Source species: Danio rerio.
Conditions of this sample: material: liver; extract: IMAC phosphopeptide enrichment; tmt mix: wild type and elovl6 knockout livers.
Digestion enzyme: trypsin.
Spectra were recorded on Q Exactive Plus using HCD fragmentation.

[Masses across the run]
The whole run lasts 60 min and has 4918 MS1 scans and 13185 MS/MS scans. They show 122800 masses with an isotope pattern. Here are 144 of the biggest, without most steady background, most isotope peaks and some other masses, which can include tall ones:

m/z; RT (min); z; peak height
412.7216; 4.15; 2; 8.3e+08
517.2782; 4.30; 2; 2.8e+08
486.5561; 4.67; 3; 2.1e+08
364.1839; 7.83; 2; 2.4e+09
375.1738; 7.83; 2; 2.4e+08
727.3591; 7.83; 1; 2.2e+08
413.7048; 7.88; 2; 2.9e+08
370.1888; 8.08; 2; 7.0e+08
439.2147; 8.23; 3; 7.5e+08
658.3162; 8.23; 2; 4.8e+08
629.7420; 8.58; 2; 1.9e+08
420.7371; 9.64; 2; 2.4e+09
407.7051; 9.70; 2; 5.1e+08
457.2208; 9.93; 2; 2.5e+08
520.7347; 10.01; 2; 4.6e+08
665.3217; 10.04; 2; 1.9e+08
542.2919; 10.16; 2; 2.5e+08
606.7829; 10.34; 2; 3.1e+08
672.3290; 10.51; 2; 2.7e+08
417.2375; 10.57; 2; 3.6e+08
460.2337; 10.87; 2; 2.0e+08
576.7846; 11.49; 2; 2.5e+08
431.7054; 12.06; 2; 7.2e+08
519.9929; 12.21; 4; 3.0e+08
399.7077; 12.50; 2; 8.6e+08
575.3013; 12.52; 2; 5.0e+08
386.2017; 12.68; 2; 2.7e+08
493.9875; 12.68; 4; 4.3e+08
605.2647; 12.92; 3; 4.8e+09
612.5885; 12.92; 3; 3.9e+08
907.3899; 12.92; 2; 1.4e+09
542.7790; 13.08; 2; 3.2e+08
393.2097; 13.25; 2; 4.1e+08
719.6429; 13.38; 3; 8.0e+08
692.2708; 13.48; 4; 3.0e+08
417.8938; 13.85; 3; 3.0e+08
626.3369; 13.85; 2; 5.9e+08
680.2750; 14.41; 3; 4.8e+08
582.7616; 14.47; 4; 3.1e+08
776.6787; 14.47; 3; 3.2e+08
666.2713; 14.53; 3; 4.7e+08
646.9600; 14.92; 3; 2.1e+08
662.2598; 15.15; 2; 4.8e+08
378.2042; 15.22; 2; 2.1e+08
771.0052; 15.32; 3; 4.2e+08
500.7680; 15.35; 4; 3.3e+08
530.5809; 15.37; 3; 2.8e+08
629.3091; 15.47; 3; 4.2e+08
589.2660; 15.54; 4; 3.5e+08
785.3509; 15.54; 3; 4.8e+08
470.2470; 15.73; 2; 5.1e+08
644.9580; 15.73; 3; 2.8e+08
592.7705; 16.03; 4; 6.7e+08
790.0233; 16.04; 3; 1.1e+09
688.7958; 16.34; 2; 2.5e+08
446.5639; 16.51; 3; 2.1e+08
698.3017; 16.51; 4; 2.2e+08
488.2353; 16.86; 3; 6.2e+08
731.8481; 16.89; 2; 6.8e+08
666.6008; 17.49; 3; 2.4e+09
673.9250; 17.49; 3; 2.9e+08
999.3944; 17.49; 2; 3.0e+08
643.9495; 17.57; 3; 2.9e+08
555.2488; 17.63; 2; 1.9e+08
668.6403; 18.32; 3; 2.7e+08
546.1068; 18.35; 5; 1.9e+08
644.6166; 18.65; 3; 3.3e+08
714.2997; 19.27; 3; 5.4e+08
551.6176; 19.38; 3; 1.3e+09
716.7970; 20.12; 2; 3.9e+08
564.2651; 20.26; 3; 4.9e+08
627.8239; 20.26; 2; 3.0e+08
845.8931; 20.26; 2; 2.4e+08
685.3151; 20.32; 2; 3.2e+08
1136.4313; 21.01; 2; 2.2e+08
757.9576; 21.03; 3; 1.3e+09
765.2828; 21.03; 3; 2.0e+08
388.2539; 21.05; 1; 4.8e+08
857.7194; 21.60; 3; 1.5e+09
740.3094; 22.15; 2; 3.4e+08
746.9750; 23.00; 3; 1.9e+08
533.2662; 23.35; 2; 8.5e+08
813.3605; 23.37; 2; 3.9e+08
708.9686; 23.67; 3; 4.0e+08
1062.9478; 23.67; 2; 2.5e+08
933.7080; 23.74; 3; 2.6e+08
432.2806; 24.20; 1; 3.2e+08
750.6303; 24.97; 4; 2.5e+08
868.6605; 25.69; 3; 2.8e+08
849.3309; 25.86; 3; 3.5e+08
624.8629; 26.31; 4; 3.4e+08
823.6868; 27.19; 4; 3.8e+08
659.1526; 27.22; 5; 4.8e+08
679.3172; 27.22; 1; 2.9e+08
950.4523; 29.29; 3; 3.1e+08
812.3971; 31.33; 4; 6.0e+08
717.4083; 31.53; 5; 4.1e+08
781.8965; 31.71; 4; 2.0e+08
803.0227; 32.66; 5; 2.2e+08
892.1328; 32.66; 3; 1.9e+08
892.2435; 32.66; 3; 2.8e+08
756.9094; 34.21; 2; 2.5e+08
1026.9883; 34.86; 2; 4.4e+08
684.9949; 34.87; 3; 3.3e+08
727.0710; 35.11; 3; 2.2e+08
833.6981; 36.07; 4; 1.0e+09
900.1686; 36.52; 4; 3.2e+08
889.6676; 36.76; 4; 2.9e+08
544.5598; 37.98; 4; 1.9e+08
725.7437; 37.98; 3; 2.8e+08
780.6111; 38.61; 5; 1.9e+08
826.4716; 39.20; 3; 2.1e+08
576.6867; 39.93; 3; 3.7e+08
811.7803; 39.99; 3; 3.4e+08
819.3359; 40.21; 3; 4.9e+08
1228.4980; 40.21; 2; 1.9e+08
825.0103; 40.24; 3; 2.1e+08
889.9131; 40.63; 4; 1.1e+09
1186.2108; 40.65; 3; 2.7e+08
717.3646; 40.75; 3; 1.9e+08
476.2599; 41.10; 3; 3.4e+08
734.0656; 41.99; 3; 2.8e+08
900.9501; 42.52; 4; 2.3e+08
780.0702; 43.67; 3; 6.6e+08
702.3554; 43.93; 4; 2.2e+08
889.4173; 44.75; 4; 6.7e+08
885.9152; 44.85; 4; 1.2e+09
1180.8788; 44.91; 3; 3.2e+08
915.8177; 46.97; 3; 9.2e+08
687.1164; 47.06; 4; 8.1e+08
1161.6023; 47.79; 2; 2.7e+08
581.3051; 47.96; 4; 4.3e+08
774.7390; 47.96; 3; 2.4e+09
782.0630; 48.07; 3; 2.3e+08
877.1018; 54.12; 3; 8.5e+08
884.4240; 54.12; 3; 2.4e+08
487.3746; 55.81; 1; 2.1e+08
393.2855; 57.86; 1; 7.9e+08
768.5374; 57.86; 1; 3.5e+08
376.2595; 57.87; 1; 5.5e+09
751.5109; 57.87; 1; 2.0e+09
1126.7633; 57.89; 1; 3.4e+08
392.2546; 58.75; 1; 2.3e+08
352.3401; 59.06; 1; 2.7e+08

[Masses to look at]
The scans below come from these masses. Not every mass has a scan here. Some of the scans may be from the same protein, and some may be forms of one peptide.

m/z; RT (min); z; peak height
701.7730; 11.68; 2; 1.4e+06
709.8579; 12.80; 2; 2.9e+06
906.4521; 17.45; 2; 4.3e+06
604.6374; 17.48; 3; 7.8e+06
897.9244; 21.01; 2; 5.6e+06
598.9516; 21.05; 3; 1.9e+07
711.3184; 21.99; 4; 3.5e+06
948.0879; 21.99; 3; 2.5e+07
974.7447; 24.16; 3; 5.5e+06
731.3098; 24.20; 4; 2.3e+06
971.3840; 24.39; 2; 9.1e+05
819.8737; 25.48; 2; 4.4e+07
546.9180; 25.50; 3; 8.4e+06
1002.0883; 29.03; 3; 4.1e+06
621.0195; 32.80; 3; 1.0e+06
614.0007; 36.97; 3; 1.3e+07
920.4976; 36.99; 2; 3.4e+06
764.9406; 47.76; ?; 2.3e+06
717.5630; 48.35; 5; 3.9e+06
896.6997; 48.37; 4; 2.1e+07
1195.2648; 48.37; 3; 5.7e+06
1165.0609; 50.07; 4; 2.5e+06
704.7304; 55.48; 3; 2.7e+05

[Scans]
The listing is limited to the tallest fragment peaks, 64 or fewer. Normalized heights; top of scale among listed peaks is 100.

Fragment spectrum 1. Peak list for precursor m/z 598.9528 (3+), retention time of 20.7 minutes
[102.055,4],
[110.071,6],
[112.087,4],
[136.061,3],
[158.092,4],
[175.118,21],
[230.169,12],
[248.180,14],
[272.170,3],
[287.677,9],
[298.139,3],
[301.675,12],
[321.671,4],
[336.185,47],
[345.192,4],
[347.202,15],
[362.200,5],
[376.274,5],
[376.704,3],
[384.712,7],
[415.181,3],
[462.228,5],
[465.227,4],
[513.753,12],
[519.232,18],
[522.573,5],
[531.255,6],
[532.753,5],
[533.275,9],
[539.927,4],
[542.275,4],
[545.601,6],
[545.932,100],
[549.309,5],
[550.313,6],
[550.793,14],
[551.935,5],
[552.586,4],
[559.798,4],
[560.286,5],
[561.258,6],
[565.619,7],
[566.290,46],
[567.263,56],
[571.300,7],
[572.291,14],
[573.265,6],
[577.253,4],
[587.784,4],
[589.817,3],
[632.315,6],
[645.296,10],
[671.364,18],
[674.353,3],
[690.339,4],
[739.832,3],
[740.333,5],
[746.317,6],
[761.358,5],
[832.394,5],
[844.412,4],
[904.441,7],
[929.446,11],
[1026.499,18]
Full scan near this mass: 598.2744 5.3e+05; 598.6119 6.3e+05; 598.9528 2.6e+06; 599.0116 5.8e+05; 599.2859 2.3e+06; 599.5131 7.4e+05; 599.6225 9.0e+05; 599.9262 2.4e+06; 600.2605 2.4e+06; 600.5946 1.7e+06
Peptide call: [TMT6plex]-RSES[Phospho]PPAELPSC[Carbamidomethyl]R (prob. 98%)
Marked peaks:
m/z 175.118: y1
m/z 519.232: y4
m/z 632.315: y5
m/z 761.358: y6
m/z 832.394: y7
m/z 929.446: y8
m/z 465.227: y8++
m/z 1026.499: y9
m/z 513.753: y9++
m/z 301.675: b3++
m/z 158.092: y1-NH3
m/z 671.364: b4-H3PO4
m/z 336.185: b4-H3PO4++
m/z 384.712: b5-H3PO4++
m/z 533.275: b8-H3PO4++
m/z 573.265: b8-H2O++
m/z 589.817: b9-H3PO4++
m/z 566.290: parent-H3PO4+++
m/z 298.139: int PAE
m/z 102.055: imm. E
m/z 112.087: imm. R-NH3
m/z 230.169: whole tag

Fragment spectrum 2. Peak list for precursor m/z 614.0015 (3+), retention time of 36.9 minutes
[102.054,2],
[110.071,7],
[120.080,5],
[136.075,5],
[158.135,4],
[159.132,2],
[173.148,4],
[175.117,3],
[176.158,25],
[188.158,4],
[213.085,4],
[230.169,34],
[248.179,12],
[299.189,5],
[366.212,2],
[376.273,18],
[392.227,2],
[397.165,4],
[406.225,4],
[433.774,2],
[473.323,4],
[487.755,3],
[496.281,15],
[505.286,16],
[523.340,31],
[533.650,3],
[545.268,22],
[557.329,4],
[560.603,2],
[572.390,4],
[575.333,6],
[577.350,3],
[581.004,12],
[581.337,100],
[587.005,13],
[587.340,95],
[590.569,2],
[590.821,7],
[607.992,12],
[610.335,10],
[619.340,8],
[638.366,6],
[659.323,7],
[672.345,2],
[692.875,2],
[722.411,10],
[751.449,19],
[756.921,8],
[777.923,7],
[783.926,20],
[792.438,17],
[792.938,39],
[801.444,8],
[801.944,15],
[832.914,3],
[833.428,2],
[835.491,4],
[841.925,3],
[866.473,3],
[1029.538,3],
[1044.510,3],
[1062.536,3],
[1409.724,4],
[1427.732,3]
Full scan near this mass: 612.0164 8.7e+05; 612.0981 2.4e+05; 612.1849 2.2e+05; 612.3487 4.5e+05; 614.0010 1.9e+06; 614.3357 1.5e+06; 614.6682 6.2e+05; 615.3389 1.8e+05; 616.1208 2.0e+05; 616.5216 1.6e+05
Peptide call: [TMT6plex]-S[Phospho]GK[TMT6plex]YDLDFK[TMT6plex] (prob. 99%)
Marked peaks:
m/z 376.273: y1
m/z 523.340: y2
m/z 638.366: y3
m/z 751.449: y4
m/z 866.473: y5
m/z 1029.538: y6
m/z 722.411: y8++
m/z 397.165: b1
m/z 406.225: b3++
m/z 487.755: b4++
m/z 545.268: b5++
m/z 659.323: b7++
m/z 496.281: b5-H3PO4++
m/z 610.335: b7-H3PO4++
m/z 581.337: parent-H3PO4+++
m/z 607.992: parent-H2O+++
m/z 120.080: imm. F
m/z 136.075: imm. Y
m/z 230.169: whole tag

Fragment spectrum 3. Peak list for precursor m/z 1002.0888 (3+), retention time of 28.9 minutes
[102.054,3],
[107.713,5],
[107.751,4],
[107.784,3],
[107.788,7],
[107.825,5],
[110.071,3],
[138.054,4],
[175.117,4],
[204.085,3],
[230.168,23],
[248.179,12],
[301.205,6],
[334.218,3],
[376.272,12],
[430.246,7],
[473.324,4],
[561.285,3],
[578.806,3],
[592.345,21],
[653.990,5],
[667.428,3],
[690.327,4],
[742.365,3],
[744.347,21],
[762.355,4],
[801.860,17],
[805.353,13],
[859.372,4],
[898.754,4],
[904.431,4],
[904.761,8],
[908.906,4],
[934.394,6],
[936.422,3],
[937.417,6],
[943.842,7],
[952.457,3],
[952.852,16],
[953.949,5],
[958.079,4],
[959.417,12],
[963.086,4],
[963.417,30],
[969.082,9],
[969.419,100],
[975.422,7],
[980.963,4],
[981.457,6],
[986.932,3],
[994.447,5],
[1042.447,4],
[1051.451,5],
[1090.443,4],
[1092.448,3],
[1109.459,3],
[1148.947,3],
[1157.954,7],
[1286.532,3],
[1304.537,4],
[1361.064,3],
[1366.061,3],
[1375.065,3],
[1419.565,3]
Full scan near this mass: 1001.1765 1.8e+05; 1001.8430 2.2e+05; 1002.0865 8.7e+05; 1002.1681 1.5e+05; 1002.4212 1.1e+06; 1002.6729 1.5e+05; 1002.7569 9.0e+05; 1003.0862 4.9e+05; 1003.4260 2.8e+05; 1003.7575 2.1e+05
Peptide call: [TMT6plex]-AEMEDESS[Phospho]VDDSYRENMDSEK[TMT6plex] (prob. 55%); alternatively [TMT6plex]-AEMEDES[Phospho]SVDDSYRENMDSEK[TMT6plex] (prob. 40%)
These differ only in where the modification sits.
Marked peaks under the best match:
m/z 376.272: y1
m/z 592.345: y3
m/z 952.457: y6
m/z 744.347: y10++
m/z 801.860: y11++
m/z 859.372: y12++
m/z 908.906: y13++
m/z 1157.954: y17++
m/z 301.205: b1
m/z 430.246: b2
m/z 561.285: b3
m/z 690.327: b4
m/z 805.353: b5
m/z 934.394: b6
m/z 986.932: y15-H3PO4++
m/z 1051.451: y16-H3PO4++
m/z 1148.947: y17-H2O++
m/z 1090.443: b8-H3PO4
m/z 1304.537: b10-H3PO4
m/z 1419.565: b11-H3PO4
m/z 969.419: parent-H3PO4+++
m/z 102.054: imm. E
m/z 230.168: whole tag

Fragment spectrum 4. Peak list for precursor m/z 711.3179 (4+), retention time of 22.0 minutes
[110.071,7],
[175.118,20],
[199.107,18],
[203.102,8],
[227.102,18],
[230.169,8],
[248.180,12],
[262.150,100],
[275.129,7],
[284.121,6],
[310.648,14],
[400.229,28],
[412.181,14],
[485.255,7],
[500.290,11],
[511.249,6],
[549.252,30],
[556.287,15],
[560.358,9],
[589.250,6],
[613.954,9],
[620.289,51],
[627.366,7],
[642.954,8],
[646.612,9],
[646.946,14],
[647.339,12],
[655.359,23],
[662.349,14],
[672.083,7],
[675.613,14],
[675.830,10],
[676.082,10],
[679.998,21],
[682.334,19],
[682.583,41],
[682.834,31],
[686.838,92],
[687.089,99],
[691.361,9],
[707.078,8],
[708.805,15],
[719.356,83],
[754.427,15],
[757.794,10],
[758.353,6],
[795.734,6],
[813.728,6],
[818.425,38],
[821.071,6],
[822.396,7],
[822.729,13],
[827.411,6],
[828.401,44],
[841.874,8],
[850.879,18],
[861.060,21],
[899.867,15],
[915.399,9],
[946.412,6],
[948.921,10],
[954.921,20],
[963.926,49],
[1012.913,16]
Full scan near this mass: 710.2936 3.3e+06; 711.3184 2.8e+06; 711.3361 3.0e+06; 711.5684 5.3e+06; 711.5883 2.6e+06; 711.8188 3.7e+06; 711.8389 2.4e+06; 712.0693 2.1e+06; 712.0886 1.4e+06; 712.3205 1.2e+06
Peptide call: [TMT6plex]-GM[Oxidation]DAVVPEGQVGSQDSDRDSS[Phospho]PQR (prob. 85%); alternatively [TMT6plex]-GM[Oxidation]DAVVPEGQVGSQDSDRDS[Phospho]SPQR (prob. 15%)
These differ only in where the modification sits.
Marked peaks under the best match:
m/z 175.118: y1
m/z 400.229: y3
m/z 757.794: y13++
m/z 899.867: y16++
m/z 1012.913: y18++
m/z 675.613: y18+++
m/z 549.252: b3
m/z 620.289: b4
m/z 719.356: b5
m/z 818.425: b6
m/z 556.287: y5-H3PO4
m/z 827.411: y7-H3PO4
m/z 708.805: y13-H3PO4++
m/z 850.879: y16-H3PO4++
m/z 915.399: y17-H3PO4++
m/z 963.926: y18-H3PO4++
m/z 485.255: b3-CH4SO
m/z 655.359: b5-CH4SO
m/z 754.427: b6-CH4SO
m/z 691.361: a5
m/z 284.121: int PEG
m/z 412.181: int PEGQ
m/z 511.249: int PEGQV
m/z 230.169: whole tag

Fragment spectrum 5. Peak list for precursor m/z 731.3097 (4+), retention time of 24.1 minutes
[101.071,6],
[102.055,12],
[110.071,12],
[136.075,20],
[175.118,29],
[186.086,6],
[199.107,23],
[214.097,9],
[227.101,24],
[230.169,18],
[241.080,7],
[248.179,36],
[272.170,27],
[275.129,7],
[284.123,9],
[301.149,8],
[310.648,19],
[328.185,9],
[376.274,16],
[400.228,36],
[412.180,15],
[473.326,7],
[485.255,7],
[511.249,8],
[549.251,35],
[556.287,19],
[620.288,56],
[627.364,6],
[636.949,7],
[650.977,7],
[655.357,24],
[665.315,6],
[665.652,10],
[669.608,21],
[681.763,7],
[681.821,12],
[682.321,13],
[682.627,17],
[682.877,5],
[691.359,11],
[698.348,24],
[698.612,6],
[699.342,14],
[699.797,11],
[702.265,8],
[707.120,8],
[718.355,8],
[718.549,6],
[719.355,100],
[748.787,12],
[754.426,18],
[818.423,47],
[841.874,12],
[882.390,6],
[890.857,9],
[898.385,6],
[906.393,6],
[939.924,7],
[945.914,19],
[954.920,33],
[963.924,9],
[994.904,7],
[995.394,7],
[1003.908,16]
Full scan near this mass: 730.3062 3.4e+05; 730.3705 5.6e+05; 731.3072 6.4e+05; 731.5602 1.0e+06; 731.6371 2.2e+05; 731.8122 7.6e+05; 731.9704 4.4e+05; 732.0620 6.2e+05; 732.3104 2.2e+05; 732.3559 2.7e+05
Peptide call: [TMT6plex]-GM[Oxidation]DAVVPEGQVGSQDS[Phospho]DRDSS[Phospho]PQR (prob. 45%); alternatively [TMT6plex]-GM[Oxidation]DAVVPEGQVGS[Phospho]QDSDRDSS[Phospho]PQR (prob. 30%); alternatively [TMT6plex]-GM[Oxidation]DAVVPEGQVGSQDSDRDS[Phospho]S[Phospho]PQR (prob. 5%); alternatively [TMT6plex]-GM[Oxidation]DAVVPEGQVGSQDS[Phospho]DRDS[Phospho]SPQR (prob. 5%)
These differ only in where the modification sits.
Marked peaks under the best match:
m/z 175.118: y1
m/z 400.228: y3
m/z 702.265: y18+++
m/z 549.251: b3
m/z 620.288: b4
m/z 719.355: b5
m/z 818.423: b6
m/z 748.787: y13-H3PO4++
m/z 890.857: y16-H3PO4++
m/z 1003.908: y18-H3PO4++
m/z 485.255: b3-CH4SO
m/z 556.287: b4-CH4SO
m/z 655.357: b5-CH4SO
m/z 754.426: b6-CH4SO
m/z 691.359: a5
m/z 284.123: int PEG
m/z 412.180: int PEGQ
m/z 511.249: int PEGQV
m/z 101.071: imm. Q
m/z 102.055: imm. E
m/z 230.169: whole tag

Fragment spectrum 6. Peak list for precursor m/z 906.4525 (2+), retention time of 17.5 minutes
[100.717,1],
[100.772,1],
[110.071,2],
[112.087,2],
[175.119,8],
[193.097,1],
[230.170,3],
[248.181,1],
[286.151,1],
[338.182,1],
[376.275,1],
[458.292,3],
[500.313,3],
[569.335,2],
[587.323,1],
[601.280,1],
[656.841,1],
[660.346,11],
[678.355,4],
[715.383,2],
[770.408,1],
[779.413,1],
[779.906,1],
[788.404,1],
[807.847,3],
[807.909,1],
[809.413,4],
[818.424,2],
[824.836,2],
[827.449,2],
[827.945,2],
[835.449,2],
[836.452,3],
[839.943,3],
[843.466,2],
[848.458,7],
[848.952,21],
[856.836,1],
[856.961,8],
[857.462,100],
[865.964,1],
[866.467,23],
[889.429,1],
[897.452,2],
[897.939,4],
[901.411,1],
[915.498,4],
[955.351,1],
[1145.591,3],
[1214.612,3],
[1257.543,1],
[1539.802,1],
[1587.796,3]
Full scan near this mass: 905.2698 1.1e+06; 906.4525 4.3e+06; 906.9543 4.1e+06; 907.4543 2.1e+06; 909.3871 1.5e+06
Peptide call: [TMT6plex]-NRS[Phospho]TESLQANVQR (prob. 98%)
Marked peaks:
m/z 175.119: y1
m/z 587.323: y5
m/z 715.383: y6
m/z 915.498: y8
m/z 1145.591: y10
m/z 500.313: b2
m/z 286.151: y2-NH3
m/z 1214.612: y11-H3PO4
m/z 569.335: b3-H3PO4
m/z 656.841: b10-H3PO4++
m/z 1539.802: b12-H3PO4
m/z 770.408: b12-H3PO4++
m/z 857.462: parent-H3PO4++
m/z 897.452: parent-H2O++
m/z 897.939: parent-NH3++
m/z 112.087: imm. R-NH3
m/z 230.170: whole tag

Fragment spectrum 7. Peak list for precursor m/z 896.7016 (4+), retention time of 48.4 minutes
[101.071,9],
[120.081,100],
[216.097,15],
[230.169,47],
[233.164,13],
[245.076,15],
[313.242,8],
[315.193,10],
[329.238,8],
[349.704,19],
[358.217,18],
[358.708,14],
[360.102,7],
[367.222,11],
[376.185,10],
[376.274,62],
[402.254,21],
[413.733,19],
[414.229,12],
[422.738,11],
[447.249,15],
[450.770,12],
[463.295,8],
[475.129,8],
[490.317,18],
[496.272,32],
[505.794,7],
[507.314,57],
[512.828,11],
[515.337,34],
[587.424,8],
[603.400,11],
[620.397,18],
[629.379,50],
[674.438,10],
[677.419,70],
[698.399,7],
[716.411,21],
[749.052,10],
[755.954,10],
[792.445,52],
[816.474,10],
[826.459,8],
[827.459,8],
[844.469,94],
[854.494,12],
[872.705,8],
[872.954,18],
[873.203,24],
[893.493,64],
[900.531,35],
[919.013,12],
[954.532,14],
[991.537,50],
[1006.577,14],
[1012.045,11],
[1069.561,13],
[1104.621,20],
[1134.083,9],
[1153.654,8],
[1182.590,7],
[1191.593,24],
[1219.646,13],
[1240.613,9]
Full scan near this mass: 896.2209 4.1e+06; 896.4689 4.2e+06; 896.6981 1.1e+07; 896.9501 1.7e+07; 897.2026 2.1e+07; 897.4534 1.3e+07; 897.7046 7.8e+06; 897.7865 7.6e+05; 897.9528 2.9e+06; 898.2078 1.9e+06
Peptide call: [TMT6plex]-ATINSQFLDEDDAES[Phospho]QK[TMT6plex]FLTN[Deamidated]GLMK[TMT6plex] (prob. 90%)
Marked peaks:
m/z 376.274: y1
m/z 507.314: y2
m/z 620.397: y3
m/z 677.419: y4
m/z 792.445: y5
m/z 893.493: y6
m/z 447.249: y6++
m/z 1006.577: y7
m/z 1153.654: y8
m/z 755.954: y9++
m/z 402.254: b2
m/z 515.337: b3
m/z 629.379: b4
m/z 716.411: b5
m/z 844.469: b6
m/z 991.537: b7
m/z 1104.621: b8
m/z 1219.646: b9
m/z 854.494: y11-H3PO4++
m/z 919.013: y12-H3PO4++
m/z 954.532: y13-H3PO4++
m/z 1012.045: y14-H3PO4++
m/z 1069.561: y15-H3PO4++
m/z 1134.083: y16-H3PO4++
m/z 1191.593: y17-H3PO4++
m/z 698.399: b5-H2O
m/z 826.459: b6-H2O
m/z 1240.613: b18-H3PO4++
m/z 816.474: a6
m/z 216.097: int SQ
m/z 245.076: int DE
m/z 360.102: int DED
m/z 376.185: int FLD
m/z 475.129: int DEDD
m/z 101.071: imm. Q
m/z 120.081: imm. F
m/z 230.169: whole tag
m/z 827.459: b6-H2O M+1

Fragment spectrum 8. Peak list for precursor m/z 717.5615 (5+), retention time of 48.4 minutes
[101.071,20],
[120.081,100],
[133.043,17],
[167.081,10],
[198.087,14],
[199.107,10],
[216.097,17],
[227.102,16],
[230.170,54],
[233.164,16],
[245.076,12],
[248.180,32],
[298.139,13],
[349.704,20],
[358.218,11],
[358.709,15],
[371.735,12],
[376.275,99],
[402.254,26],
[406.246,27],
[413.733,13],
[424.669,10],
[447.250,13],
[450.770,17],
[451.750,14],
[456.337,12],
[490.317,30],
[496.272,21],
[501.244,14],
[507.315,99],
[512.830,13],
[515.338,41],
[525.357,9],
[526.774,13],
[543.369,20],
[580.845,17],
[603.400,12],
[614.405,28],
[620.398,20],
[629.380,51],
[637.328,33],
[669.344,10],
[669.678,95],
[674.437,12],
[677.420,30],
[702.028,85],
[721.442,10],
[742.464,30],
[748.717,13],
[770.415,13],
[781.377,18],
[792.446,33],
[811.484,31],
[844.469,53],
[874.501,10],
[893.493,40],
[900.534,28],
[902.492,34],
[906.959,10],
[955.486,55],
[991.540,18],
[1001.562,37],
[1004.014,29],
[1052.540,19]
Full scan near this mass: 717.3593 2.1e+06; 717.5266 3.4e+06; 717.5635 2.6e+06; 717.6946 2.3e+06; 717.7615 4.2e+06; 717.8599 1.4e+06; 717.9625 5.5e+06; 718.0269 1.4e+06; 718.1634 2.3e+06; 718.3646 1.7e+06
The same neutral mass as scan 7, in a different charge state and at about the same time. Recurring here: that scan's b7, y1, y2, y3, y4, y5, y6 and y6++.
Peptide call: [TMT6plex]-ATINSQFLDEDDAES[Phospho]QK[TMT6plex]FLTN[Deamidated]GLMK[TMT6plex] (prob. 90%)
Marked peaks:
m/z 376.275: y1
m/z 507.315: y2
m/z 620.398: y3
m/z 677.420: y4
m/z 792.446: y5
m/z 893.493: y6
m/z 447.250: y6++
m/z 669.344: y13+++
m/z 402.254: b2
m/z 515.338: b3
m/z 629.380: b4
m/z 844.469: b6
m/z 991.540: b7
m/z 101.071: imm. Q
m/z 120.081: imm. F
m/z 230.170: whole tag

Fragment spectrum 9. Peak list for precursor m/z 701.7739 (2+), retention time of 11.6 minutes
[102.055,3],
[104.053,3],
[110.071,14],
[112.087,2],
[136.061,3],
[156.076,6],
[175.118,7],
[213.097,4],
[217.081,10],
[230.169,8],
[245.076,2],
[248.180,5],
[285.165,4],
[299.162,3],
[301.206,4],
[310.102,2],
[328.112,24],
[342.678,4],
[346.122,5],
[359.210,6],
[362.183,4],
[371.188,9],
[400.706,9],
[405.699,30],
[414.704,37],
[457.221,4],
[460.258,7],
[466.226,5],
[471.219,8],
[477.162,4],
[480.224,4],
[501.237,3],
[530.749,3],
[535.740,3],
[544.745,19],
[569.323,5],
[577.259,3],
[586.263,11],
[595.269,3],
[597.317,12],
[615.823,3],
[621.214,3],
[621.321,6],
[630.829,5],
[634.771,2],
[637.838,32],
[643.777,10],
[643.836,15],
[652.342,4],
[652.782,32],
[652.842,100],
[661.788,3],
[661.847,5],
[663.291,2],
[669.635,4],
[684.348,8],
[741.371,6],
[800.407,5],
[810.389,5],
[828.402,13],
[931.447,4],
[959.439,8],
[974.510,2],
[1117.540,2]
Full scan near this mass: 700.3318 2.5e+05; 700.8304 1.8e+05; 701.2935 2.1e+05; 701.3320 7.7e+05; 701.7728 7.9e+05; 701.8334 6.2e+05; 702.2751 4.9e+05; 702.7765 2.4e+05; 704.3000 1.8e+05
Peptide call: [TMT6plex]-ETHSGSMET[Phospho]D (prob. 99%)
Marked peaks:
m/z 359.210: b1
m/z 460.258: b2
m/z 597.317: b3
m/z 684.348: b4
m/z 741.371: b5
m/z 371.188: b5++
m/z 828.402: b6
m/z 414.704: b6++
m/z 959.439: b7
m/z 480.224: b7++
m/z 544.745: b8++
m/z 217.081: y2-H3PO4
m/z 346.122: y3-H3PO4
m/z 477.162: y4-H3PO4
m/z 621.214: y6-H3PO4
m/z 362.183: b5-H2O++
m/z 810.389: b6-H2O
m/z 405.699: b6-H2O++
m/z 471.219: b7-H2O++
m/z 535.740: b8-H2O++
m/z 586.263: b9-H3PO4++
m/z 569.323: a3
m/z 800.407: a6
m/z 931.447: a7
m/z 652.782: parent-H3PO4++
m/z 102.055: imm. E
m/z 104.053: imm. M
m/z 110.071: imm. H
m/z 230.169: whole tag

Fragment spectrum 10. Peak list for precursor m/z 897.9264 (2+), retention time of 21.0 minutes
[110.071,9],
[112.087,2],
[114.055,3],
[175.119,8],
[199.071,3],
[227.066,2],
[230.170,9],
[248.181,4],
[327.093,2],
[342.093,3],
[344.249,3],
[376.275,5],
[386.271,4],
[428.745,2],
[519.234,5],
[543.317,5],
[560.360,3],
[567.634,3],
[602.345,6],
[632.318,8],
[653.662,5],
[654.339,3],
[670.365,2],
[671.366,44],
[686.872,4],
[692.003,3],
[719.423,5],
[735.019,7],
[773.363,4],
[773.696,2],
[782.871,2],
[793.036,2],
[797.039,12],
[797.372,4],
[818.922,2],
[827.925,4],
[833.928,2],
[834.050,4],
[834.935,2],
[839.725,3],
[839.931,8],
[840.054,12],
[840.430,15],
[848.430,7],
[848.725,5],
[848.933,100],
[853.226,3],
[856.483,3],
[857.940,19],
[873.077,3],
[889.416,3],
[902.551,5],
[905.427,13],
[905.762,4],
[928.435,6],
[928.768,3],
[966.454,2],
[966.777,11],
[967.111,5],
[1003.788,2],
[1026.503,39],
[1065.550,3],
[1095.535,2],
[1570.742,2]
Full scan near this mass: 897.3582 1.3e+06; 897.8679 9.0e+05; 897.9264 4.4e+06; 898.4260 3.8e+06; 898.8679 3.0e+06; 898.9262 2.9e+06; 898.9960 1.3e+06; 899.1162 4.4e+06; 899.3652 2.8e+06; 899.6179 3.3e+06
Same neutral mass as scan 1, at another charge and at about the same time. Recurring here: that scan's y1, y4, y5 and y9.
Peptide call: [TMT6plex]-RSES[Phospho]PPAELPSC[Carbamidomethyl]R (prob. 99%)
Marked peaks:
m/z 175.119: y1
m/z 519.234: y4
m/z 632.318: y5
m/z 1026.503: y9
m/z 386.271: b1
m/z 602.345: b3
m/z 671.366: b4-H3PO4
m/z 1065.550: b8-H3PO4
m/z 848.933: parent-H3PO4++
m/z 889.416: parent-NH3++
m/z 112.087: imm. R-NH3
m/z 230.170: whole tag

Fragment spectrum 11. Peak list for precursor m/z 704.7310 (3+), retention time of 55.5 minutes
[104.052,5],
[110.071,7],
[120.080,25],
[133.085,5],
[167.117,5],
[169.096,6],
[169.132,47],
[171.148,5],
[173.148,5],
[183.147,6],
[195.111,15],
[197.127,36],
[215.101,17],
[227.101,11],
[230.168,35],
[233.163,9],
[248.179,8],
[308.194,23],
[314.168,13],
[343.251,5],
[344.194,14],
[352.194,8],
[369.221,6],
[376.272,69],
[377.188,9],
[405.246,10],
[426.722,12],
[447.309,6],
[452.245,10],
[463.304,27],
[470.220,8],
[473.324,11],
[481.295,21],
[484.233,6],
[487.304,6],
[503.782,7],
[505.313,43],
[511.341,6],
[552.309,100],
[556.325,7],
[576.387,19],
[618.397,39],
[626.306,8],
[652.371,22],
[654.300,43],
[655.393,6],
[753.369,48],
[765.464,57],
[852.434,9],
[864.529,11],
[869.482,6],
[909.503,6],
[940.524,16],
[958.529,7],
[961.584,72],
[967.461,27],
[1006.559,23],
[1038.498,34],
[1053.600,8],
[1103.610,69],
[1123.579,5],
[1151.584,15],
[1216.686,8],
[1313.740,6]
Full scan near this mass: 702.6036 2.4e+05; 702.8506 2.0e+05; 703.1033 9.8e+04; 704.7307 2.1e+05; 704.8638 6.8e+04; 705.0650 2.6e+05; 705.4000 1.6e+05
Peptide call: [TMT6plex]-SS[Phospho]AVVVDAIPVFLEK[TMT6plex] (prob. 80%); alternatively [TMT6plex]-S[Phospho]SAVVVDAIPVFLEK[TMT6plex] (prob. 15%)
These differ only in where the modification sits.
Marked peaks under the best match:
m/z 376.272: y1
m/z 505.313: y2
m/z 618.397: y3
m/z 765.464: y4
m/z 864.529: y5
m/z 961.584: y6
m/z 481.295: y6++
m/z 654.300: b4
m/z 753.369: b5
m/z 852.434: b6
m/z 967.461: b7
m/z 1038.498: b8
m/z 1151.584: b9
m/z 487.304: y2-H2O
m/z 556.325: b4-H3PO4
m/z 655.393: b5-H3PO4
m/z 869.482: b7-H3PO4
m/z 940.524: b8-H3PO4
m/z 1053.600: b9-H3PO4
m/z 626.306: a4
m/z 1123.579: a9
m/z 169.132: int PV-CO
m/z 197.127: int PV
m/z 215.101: int VD
m/z 314.168: int VVD
m/z 344.194: int PVF
m/z 120.080: imm. F
m/z 230.168: whole tag

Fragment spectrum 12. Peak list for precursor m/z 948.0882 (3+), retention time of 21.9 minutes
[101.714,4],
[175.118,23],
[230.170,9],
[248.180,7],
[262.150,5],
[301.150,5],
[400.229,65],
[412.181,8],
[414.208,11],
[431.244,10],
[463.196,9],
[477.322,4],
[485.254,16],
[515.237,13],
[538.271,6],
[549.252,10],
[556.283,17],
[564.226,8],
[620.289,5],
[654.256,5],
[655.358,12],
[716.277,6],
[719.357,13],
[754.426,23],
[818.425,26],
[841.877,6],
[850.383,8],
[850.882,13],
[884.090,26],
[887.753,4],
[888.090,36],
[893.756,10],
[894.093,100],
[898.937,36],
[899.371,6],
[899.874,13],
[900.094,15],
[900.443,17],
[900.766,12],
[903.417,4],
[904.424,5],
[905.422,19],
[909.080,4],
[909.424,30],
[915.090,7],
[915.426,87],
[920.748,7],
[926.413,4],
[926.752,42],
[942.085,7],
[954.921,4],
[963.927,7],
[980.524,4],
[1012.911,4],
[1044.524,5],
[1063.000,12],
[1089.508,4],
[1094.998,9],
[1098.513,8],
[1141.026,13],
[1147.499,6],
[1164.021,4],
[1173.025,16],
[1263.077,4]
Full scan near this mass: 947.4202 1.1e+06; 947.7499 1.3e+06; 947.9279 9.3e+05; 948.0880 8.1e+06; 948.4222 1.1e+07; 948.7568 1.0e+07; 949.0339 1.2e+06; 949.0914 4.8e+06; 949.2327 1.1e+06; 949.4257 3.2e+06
The same neutral mass as scan 4, at another charge and at about the same time. The peaks in common include that scan's b3, b4, b5, b6, y1, y3, y16++ and y18++.
Peptide call: [TMT6plex]-GM[Oxidation]DAVVPEGQVGSQDSDRDSS[Phospho]PQR (prob. 85%)
Marked peaks:
m/z 175.118: y1
m/z 400.229: y3
m/z 654.256: y5
m/z 463.196: y7++
m/z 564.226: y9++
m/z 899.874: y16++
m/z 1012.911: y18++
m/z 1147.499: y21++
m/z 549.252: b3
m/z 620.289: b4
m/z 719.357: b5
m/z 818.425: b6
m/z 1044.524: b8
m/z 1094.998: b19++
m/z 556.283: y5-H3PO4
m/z 414.208: y7-H3PO4++
m/z 515.237: y9-H3PO4++
m/z 850.882: y16-H3PO4++
m/z 963.927: y18-H3PO4++
m/z 1063.000: y20-H3PO4++
m/z 1098.513: y21-H3PO4++
m/z 485.254: b3-CH4SO
m/z 655.358: b5-CH4SO
m/z 754.426: b6-CH4SO
m/z 980.524: b8-CH4SO
m/z 1173.025: b21-H3PO4++
m/z 915.426: parent-H3PO4+++
m/z 926.752: parent-CH4SO+++
m/z 942.085: parent-H2O+++
m/z 412.181: int PEGQ
m/z 230.170: whole tag

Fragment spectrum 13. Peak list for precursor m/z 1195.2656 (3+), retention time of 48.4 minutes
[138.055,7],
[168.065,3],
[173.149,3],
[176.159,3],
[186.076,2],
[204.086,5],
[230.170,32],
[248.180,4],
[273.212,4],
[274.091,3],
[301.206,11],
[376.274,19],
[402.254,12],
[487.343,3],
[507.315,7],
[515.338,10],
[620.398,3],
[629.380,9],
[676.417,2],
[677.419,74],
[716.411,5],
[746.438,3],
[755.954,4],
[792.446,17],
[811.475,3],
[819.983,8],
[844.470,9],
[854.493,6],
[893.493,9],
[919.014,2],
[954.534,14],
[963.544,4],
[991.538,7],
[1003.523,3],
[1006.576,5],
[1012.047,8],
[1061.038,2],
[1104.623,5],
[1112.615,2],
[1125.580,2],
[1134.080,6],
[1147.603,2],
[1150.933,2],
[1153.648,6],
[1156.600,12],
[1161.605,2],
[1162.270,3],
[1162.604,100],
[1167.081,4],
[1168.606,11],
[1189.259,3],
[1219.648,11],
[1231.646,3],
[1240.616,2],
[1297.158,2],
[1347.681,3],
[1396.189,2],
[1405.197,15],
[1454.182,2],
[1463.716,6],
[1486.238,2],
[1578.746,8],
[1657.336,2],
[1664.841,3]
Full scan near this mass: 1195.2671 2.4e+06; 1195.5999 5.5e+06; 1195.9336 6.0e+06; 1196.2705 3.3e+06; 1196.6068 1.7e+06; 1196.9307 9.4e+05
Same neutral mass as scan 7, in a different charge state and at about the same time. A modification may sit on another residue here, which would move the fragments between the two sites. Recurring here: scan 7's b7, b8, b9, y1, y2, y3, y4 and y5.
Peptide call: [TMT6plex]-ATINSQFLDEDDAESQK[TMT6plex]FLT[Phospho]N[Deamidated]GLMK[TMT6plex] (prob. 90%)
Marked peaks:
m/z 376.274: y1
m/z 507.315: y2
m/z 620.398: y3
m/z 677.419: y4
m/z 792.446: y5
m/z 1003.523: y13++
m/z 1061.038: y14++
m/z 301.206: b1
m/z 402.254: b2
m/z 515.338: b3
m/z 629.380: b4
m/z 716.411: b5
m/z 844.470: b6
m/z 991.538: b7
m/z 1104.623: b8
m/z 1219.648: b9
m/z 1463.716: b11
m/z 1578.746: b12
m/z 1454.182: b21++
m/z 854.493: y11-H3PO4++
m/z 919.014: y12-H3PO4++
m/z 954.534: y13-H3PO4++
m/z 1012.047: y14-H3PO4++
m/z 1134.080: y16-H3PO4++
m/z 1486.238: y22-H3PO4++
m/z 1167.081: b17-H2O++
m/z 1240.616: b18-H2O++
m/z 1297.158: b19-H2O++
m/z 1347.681: b20-H3PO4++
m/z 1405.197: b21-H3PO4++
m/z 273.212: a1
m/z 487.343: a3
m/z 963.544: a7
m/z 1162.604: parent-H3PO4+++
m/z 1189.259: parent-H2O+++
m/z 230.170: whole tag

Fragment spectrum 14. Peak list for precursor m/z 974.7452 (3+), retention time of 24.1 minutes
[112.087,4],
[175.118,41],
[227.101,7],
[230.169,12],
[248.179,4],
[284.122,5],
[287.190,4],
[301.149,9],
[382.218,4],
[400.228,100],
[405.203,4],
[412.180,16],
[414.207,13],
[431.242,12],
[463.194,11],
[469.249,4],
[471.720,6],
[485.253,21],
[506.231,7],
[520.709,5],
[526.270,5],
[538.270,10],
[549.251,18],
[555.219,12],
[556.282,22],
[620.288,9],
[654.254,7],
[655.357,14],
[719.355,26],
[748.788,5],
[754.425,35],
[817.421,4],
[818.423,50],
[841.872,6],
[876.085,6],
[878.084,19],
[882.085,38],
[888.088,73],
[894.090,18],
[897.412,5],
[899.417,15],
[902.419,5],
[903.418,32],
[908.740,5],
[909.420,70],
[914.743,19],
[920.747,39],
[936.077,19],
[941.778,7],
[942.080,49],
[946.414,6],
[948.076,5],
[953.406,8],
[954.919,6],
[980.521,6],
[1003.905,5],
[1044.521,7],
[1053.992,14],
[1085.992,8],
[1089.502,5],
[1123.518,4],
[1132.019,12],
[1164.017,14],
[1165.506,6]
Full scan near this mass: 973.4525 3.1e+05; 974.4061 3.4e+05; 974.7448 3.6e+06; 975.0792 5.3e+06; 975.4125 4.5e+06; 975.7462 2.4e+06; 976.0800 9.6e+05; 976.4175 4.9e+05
Against scan 12, this peptide measures about 79.97 Da heavier. The peaks in common include that scan's b4, b5, b6, b8, y1, y3, y5 and y7++.
Peptide call: [TMT6plex]-GM[Oxidation]DAVVPEGQVGSQDS[Phospho]DRDSS[Phospho]PQR (prob. 90%); alternatively [TMT6plex]-GM[Oxidation]DAVVPEGQVGS[Phospho]QDSDRDSS[Phospho]PQR (prob. 5%)
These differ only in where the modification sits.
Marked peaks under the best match:
m/z 175.118: y1
m/z 400.228: y3
m/z 654.254: y5
m/z 463.194: y7++
m/z 520.709: y8++
m/z 287.190: b1
m/z 549.251: b3
m/z 620.288: b4
m/z 719.355: b5
m/z 818.423: b6
m/z 1044.521: b8
m/z 382.218: y3-H2O
m/z 469.249: y4-H3PO4
m/z 556.282: y5-H3PO4
m/z 414.207: y7-H3PO4++
m/z 471.720: y8-H3PO4++
m/z 555.219: y9-H3PO4++
m/z 748.788: y13-H3PO4++
m/z 1003.905: y18-H3PO4++
m/z 485.253: b3-CH4SO
m/z 655.357: b5-CH4SO
m/z 754.425: b6-CH4SO
m/z 980.521: b8-CH4SO
m/z 1085.992: b19-H3PO4++
m/z 942.080: parent-H3PO4+++
m/z 953.406: parent-CH4SO+++
m/z 284.122: int PEG
m/z 412.180: int PEGQ
m/z 112.087: imm. R-NH3
m/z 230.169: whole tag

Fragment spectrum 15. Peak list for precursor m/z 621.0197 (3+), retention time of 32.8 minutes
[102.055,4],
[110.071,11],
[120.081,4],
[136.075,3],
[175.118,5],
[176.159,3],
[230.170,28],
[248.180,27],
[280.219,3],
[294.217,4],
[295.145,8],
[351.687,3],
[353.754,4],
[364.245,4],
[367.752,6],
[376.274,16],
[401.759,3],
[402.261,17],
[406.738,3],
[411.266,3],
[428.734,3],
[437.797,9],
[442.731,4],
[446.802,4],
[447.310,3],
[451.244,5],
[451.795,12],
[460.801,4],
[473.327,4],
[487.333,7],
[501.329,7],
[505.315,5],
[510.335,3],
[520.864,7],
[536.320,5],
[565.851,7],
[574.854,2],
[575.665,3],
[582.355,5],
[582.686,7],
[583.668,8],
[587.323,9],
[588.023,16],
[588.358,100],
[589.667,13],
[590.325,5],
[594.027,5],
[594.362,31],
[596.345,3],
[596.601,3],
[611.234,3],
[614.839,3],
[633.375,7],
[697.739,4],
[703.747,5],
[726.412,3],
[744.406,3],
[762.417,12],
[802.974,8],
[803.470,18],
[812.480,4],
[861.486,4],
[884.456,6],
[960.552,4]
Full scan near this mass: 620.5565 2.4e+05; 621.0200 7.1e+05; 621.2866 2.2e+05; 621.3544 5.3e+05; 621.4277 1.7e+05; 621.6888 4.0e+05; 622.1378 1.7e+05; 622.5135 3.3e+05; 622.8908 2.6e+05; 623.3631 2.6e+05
Peptide call: [TMT6plex]-K[TMT6plex]FS[Phospho]VVEQEK[TMT6plex] (prob. 99%)
Marked peaks:
m/z 376.274: y1
m/z 505.315: y2
m/z 633.375: y3
m/z 762.417: y4
m/z 861.486: y5
m/z 960.552: y6
m/z 294.217: b1++
m/z 367.752: b2++
m/z 614.839: b6++
m/z 744.406: y4-H2O
m/z 402.261: b3-H3PO4++
m/z 451.795: b4-H3PO4++
m/z 501.329: b5-H3PO4++
m/z 565.851: b6-H3PO4++
m/z 588.358: parent-H3PO4+++
m/z 102.055: imm. E
m/z 120.081: imm. F
m/z 230.170: whole tag

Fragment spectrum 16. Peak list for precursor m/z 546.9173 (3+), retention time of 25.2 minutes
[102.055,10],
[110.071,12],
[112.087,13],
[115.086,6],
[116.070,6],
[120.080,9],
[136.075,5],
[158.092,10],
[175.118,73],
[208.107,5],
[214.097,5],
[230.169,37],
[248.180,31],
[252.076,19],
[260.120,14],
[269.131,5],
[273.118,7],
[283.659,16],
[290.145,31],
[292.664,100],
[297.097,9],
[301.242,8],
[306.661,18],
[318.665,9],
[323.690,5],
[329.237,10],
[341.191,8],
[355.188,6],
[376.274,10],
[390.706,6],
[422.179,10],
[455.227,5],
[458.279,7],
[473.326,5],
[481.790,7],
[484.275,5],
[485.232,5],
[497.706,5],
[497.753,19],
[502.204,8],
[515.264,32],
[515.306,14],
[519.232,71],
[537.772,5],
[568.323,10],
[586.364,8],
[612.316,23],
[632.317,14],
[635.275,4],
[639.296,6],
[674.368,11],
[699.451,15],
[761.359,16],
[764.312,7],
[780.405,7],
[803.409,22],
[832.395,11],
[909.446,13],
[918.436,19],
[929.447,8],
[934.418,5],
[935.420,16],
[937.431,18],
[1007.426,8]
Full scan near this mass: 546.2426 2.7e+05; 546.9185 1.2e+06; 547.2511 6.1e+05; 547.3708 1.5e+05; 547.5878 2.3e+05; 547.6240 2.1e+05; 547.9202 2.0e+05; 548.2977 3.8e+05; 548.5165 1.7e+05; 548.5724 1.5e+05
Relative to scan 1, the neutral mass is about 156.11 Da lighter. The peaks in common include scan 1's y1, y4, y5, y6, y7 and y8.
Peptide call: [TMT6plex]-SES[Phospho]PPAELPSC[Carbamidomethyl]R (prob. 80%); alternatively [TMT6plex]-S[Phospho]ESPPAELPSC[Carbamidomethyl]R (prob. 15%)
These differ only in where the modification sits.
Marked peaks under the best match:
m/z 175.118: y1
m/z 422.179: y3
m/z 519.232: y4
m/z 260.120: y4++
m/z 632.317: y5
m/z 761.359: y6
m/z 832.395: y7
m/z 929.447: y8
m/z 1007.426: b7
m/z 158.092: y1-NH3
m/z 502.204: y4-NH3
m/z 515.264: b3-H3PO4
m/z 612.316: b4-H3PO4
m/z 780.405: b6-H3PO4
m/z 909.446: b7-H3PO4
m/z 102.055: imm. E
m/z 112.087: imm. R-NH3
m/z 230.169: whole tag

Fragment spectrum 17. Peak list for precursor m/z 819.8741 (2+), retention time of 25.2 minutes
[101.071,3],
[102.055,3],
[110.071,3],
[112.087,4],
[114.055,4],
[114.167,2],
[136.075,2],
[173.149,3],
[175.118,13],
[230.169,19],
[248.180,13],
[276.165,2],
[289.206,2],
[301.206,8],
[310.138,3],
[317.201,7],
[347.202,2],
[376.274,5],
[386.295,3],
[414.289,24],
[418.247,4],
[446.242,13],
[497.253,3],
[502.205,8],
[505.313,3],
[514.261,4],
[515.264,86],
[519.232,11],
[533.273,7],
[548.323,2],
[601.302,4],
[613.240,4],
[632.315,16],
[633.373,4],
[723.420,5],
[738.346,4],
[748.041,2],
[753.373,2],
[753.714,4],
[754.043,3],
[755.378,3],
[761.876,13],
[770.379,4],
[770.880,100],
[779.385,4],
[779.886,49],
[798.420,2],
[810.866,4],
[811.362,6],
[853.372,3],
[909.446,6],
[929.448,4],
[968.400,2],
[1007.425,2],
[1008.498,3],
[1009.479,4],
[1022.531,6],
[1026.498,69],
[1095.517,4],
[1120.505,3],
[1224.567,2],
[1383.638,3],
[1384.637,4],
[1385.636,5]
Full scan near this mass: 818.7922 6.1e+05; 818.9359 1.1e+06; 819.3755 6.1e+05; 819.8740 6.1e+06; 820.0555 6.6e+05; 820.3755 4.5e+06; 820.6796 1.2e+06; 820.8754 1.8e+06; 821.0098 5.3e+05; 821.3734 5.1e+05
Compared with scan 1, this peptide measures about 156.10 Da lighter. Shared peaks include scan 1's y1, y4, y5, y8 and y9.
Peptide call: [TMT6plex]-SES[Phospho]PPAELPSC[Carbamidomethyl]R (prob. 99%)
Marked peaks:
m/z 175.118: y1
m/z 519.232: y4
m/z 632.315: y5
m/z 929.448: y8
m/z 1026.498: y9
m/z 317.201: b1
m/z 446.242: b2
m/z 613.240: b3
m/z 1007.425: b7
m/z 1120.505: b8
m/z 502.205: y4-NH3
m/z 1009.479: y9-NH3
m/z 1095.517: y10-H3PO4
m/z 1224.567: y11-H3PO4
m/z 515.264: b3-H3PO4
m/z 909.446: b7-H3PO4
m/z 1022.531: b8-H3PO4
m/z 289.206: a1
m/z 418.247: a2
m/z 770.880: parent-H3PO4++
m/z 810.866: parent-H2O++
m/z 811.362: parent-NH3++
m/z 102.055: imm. E
m/z 112.087: imm. R-NH3
m/z 230.169: whole tag

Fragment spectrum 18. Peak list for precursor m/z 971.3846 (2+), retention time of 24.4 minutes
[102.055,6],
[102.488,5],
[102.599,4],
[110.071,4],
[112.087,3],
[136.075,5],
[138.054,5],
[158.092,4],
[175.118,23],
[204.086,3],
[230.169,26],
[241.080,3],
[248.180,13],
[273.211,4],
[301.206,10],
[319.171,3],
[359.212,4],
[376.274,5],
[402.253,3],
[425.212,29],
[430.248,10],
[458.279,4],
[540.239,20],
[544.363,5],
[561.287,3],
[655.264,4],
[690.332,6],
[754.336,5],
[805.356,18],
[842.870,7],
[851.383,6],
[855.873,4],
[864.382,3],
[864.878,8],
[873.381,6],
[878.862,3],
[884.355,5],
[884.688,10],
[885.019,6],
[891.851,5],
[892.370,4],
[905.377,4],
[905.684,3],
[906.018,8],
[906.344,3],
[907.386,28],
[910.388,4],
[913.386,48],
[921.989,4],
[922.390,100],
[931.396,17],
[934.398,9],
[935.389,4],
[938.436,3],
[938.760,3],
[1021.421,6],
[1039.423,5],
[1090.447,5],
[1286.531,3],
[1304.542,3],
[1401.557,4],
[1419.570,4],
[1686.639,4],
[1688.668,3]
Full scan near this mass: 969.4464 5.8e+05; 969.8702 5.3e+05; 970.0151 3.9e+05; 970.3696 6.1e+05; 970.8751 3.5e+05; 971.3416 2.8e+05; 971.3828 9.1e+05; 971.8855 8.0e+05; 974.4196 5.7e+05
Peptide call: [TMT6plex]-AEMEDESS[Phospho]VDDSYR (prob. 85%); alternatively [TMT6plex]-AEMEDES[Phospho]SVDDSYR (prob. 10%)
These differ only in where the modification sits.
Marked peaks under the best match:
m/z 175.118: y1
m/z 425.212: y3
m/z 540.239: y4
m/z 655.264: y5
m/z 754.336: y6
m/z 301.206: b1
m/z 430.248: b2
m/z 561.287: b3
m/z 690.332: b4
m/z 805.356: b5
m/z 934.398: b6
m/z 1021.421: b7
m/z 158.092: y1-NH3
m/z 910.388: y8-H3PO4
m/z 1039.423: y9-H3PO4
m/z 1090.447: b8-H3PO4
m/z 1304.542: b10-H3PO4
m/z 1419.570: b11-H3PO4
m/z 273.211: a1
m/z 402.253: a2
m/z 922.390: parent-H3PO4++
m/z 102.055: imm. E
m/z 112.087: imm. R-NH3
m/z 136.075: imm. Y
m/z 230.169: whole tag

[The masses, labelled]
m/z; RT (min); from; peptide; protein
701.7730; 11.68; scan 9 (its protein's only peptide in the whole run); [TMT6plex]-ETHSGSMET[Phospho]D; srp9 (rests on one peptide)
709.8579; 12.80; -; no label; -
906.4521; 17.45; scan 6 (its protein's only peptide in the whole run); [TMT6plex]-NRS[Phospho]TESLQANVQR; rpl13 (rests on one peptide)
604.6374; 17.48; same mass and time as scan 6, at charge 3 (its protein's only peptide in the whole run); [TMT6plex]-NRS[Phospho]TESLQANVQR; rpl13 (rests on one peptide)
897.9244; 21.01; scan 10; [TMT6plex]-RSES[Phospho]PPAELPSC[Carbamidomethyl]R; trip12
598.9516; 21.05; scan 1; [TMT6plex]-RSES[Phospho]PPAELPSC[Carbamidomethyl]R; trip12
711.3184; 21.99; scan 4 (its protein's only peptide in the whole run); [TMT6plex]-GM[Oxidation]DAVVPEGQVGSQDSDRDSS[Phospho]PQR (site uncertain); dbr1 (rests on one peptide)
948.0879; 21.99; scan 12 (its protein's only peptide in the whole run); [TMT6plex]-GM[Oxidation]DAVVPEGQVGSQDSDRDSS[Phospho]PQR; dbr1 (rests on one peptide)
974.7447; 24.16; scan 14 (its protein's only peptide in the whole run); [TMT6plex]-GM[Oxidation]DAVVPEGQVGSQDS[Phospho]DRDSS[Phospho]PQR (site uncertain); dbr1 (rests on one peptide)
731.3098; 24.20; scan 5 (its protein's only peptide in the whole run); [TMT6plex]-GM[Oxidation]DAVVPEGQVGSQDS[Phospho]DRDSS[Phospho]PQR (site uncertain); dbr1 (rests on one peptide)
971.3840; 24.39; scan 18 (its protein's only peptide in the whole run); [TMT6plex]-AEMEDESS[Phospho]VDDSYR (site uncertain); slc38a4 (rests on one peptide)
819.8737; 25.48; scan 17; [TMT6plex]-SES[Phospho]PPAELPSC[Carbamidomethyl]R; trip12
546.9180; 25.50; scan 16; [TMT6plex]-SES[Phospho]PPAELPSC[Carbamidomethyl]R (site uncertain); trip12
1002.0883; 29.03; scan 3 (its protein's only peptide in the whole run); [TMT6plex]-AEMEDESS[Phospho]VDDSYRENMDSEK[TMT6plex] (site uncertain); slc38a4 (rests on one peptide)
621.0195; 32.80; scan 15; [TMT6plex]-K[TMT6plex]FS[Phospho]VVEQEK[TMT6plex]; eno3
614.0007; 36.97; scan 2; [TMT6plex]-S[Phospho]GK[TMT6plex]YDLDFK[TMT6plex]; eno3
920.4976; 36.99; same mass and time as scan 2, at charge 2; [TMT6plex]-S[Phospho]GK[TMT6plex]YDLDFK[TMT6plex]; eno3
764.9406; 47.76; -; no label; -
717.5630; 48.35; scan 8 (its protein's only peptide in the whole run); [TMT6plex]-ATINSQFLDEDDAES[Phospho]QK[TMT6plex]FLTN[Deamidated]GLMK[TMT6plex]; slc38a4 (rests on one peptide)
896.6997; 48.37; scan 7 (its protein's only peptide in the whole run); [TMT6plex]-ATINSQFLDEDDAES[Phospho]QK[TMT6plex]FLTN[Deamidated]GLMK[TMT6plex]; slc38a4 (rests on one peptide)
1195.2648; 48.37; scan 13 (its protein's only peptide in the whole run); [TMT6plex]-ATINSQFLDEDDAESQK[TMT6plex]FLT[Phospho]N[Deamidated]GLMK[TMT6plex]; slc38a4 (rests on one peptide)
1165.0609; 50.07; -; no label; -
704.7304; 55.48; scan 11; [TMT6plex]-SS[Phospho]AVVVDAIPVFLEK[TMT6plex] (site uncertain); trip12

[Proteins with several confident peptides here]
- Scans 1, 10, 11, 16 and 17: 3 peptides of E3 ubiquitin-protein ligase TRIP12 (trip12, F1RCR6). These scans cover residues 342-354 and 555-569 of its 2026 residues.
- Scans 2 and 15: 2 peptides of Beta-enolase isoform X1 (eno3, A0AC58IJ50). These scans cover residues 81-89 and 254-262 of its 433 residues.
- Scans 3, 7, 8, 13 and 18: 3 peptides of Sodium-coupled neutral amino acid transporter 4 isoform X1 (slc38a4, A0AC58J6E0). These scans cover residues 11-56 of its 538 residues.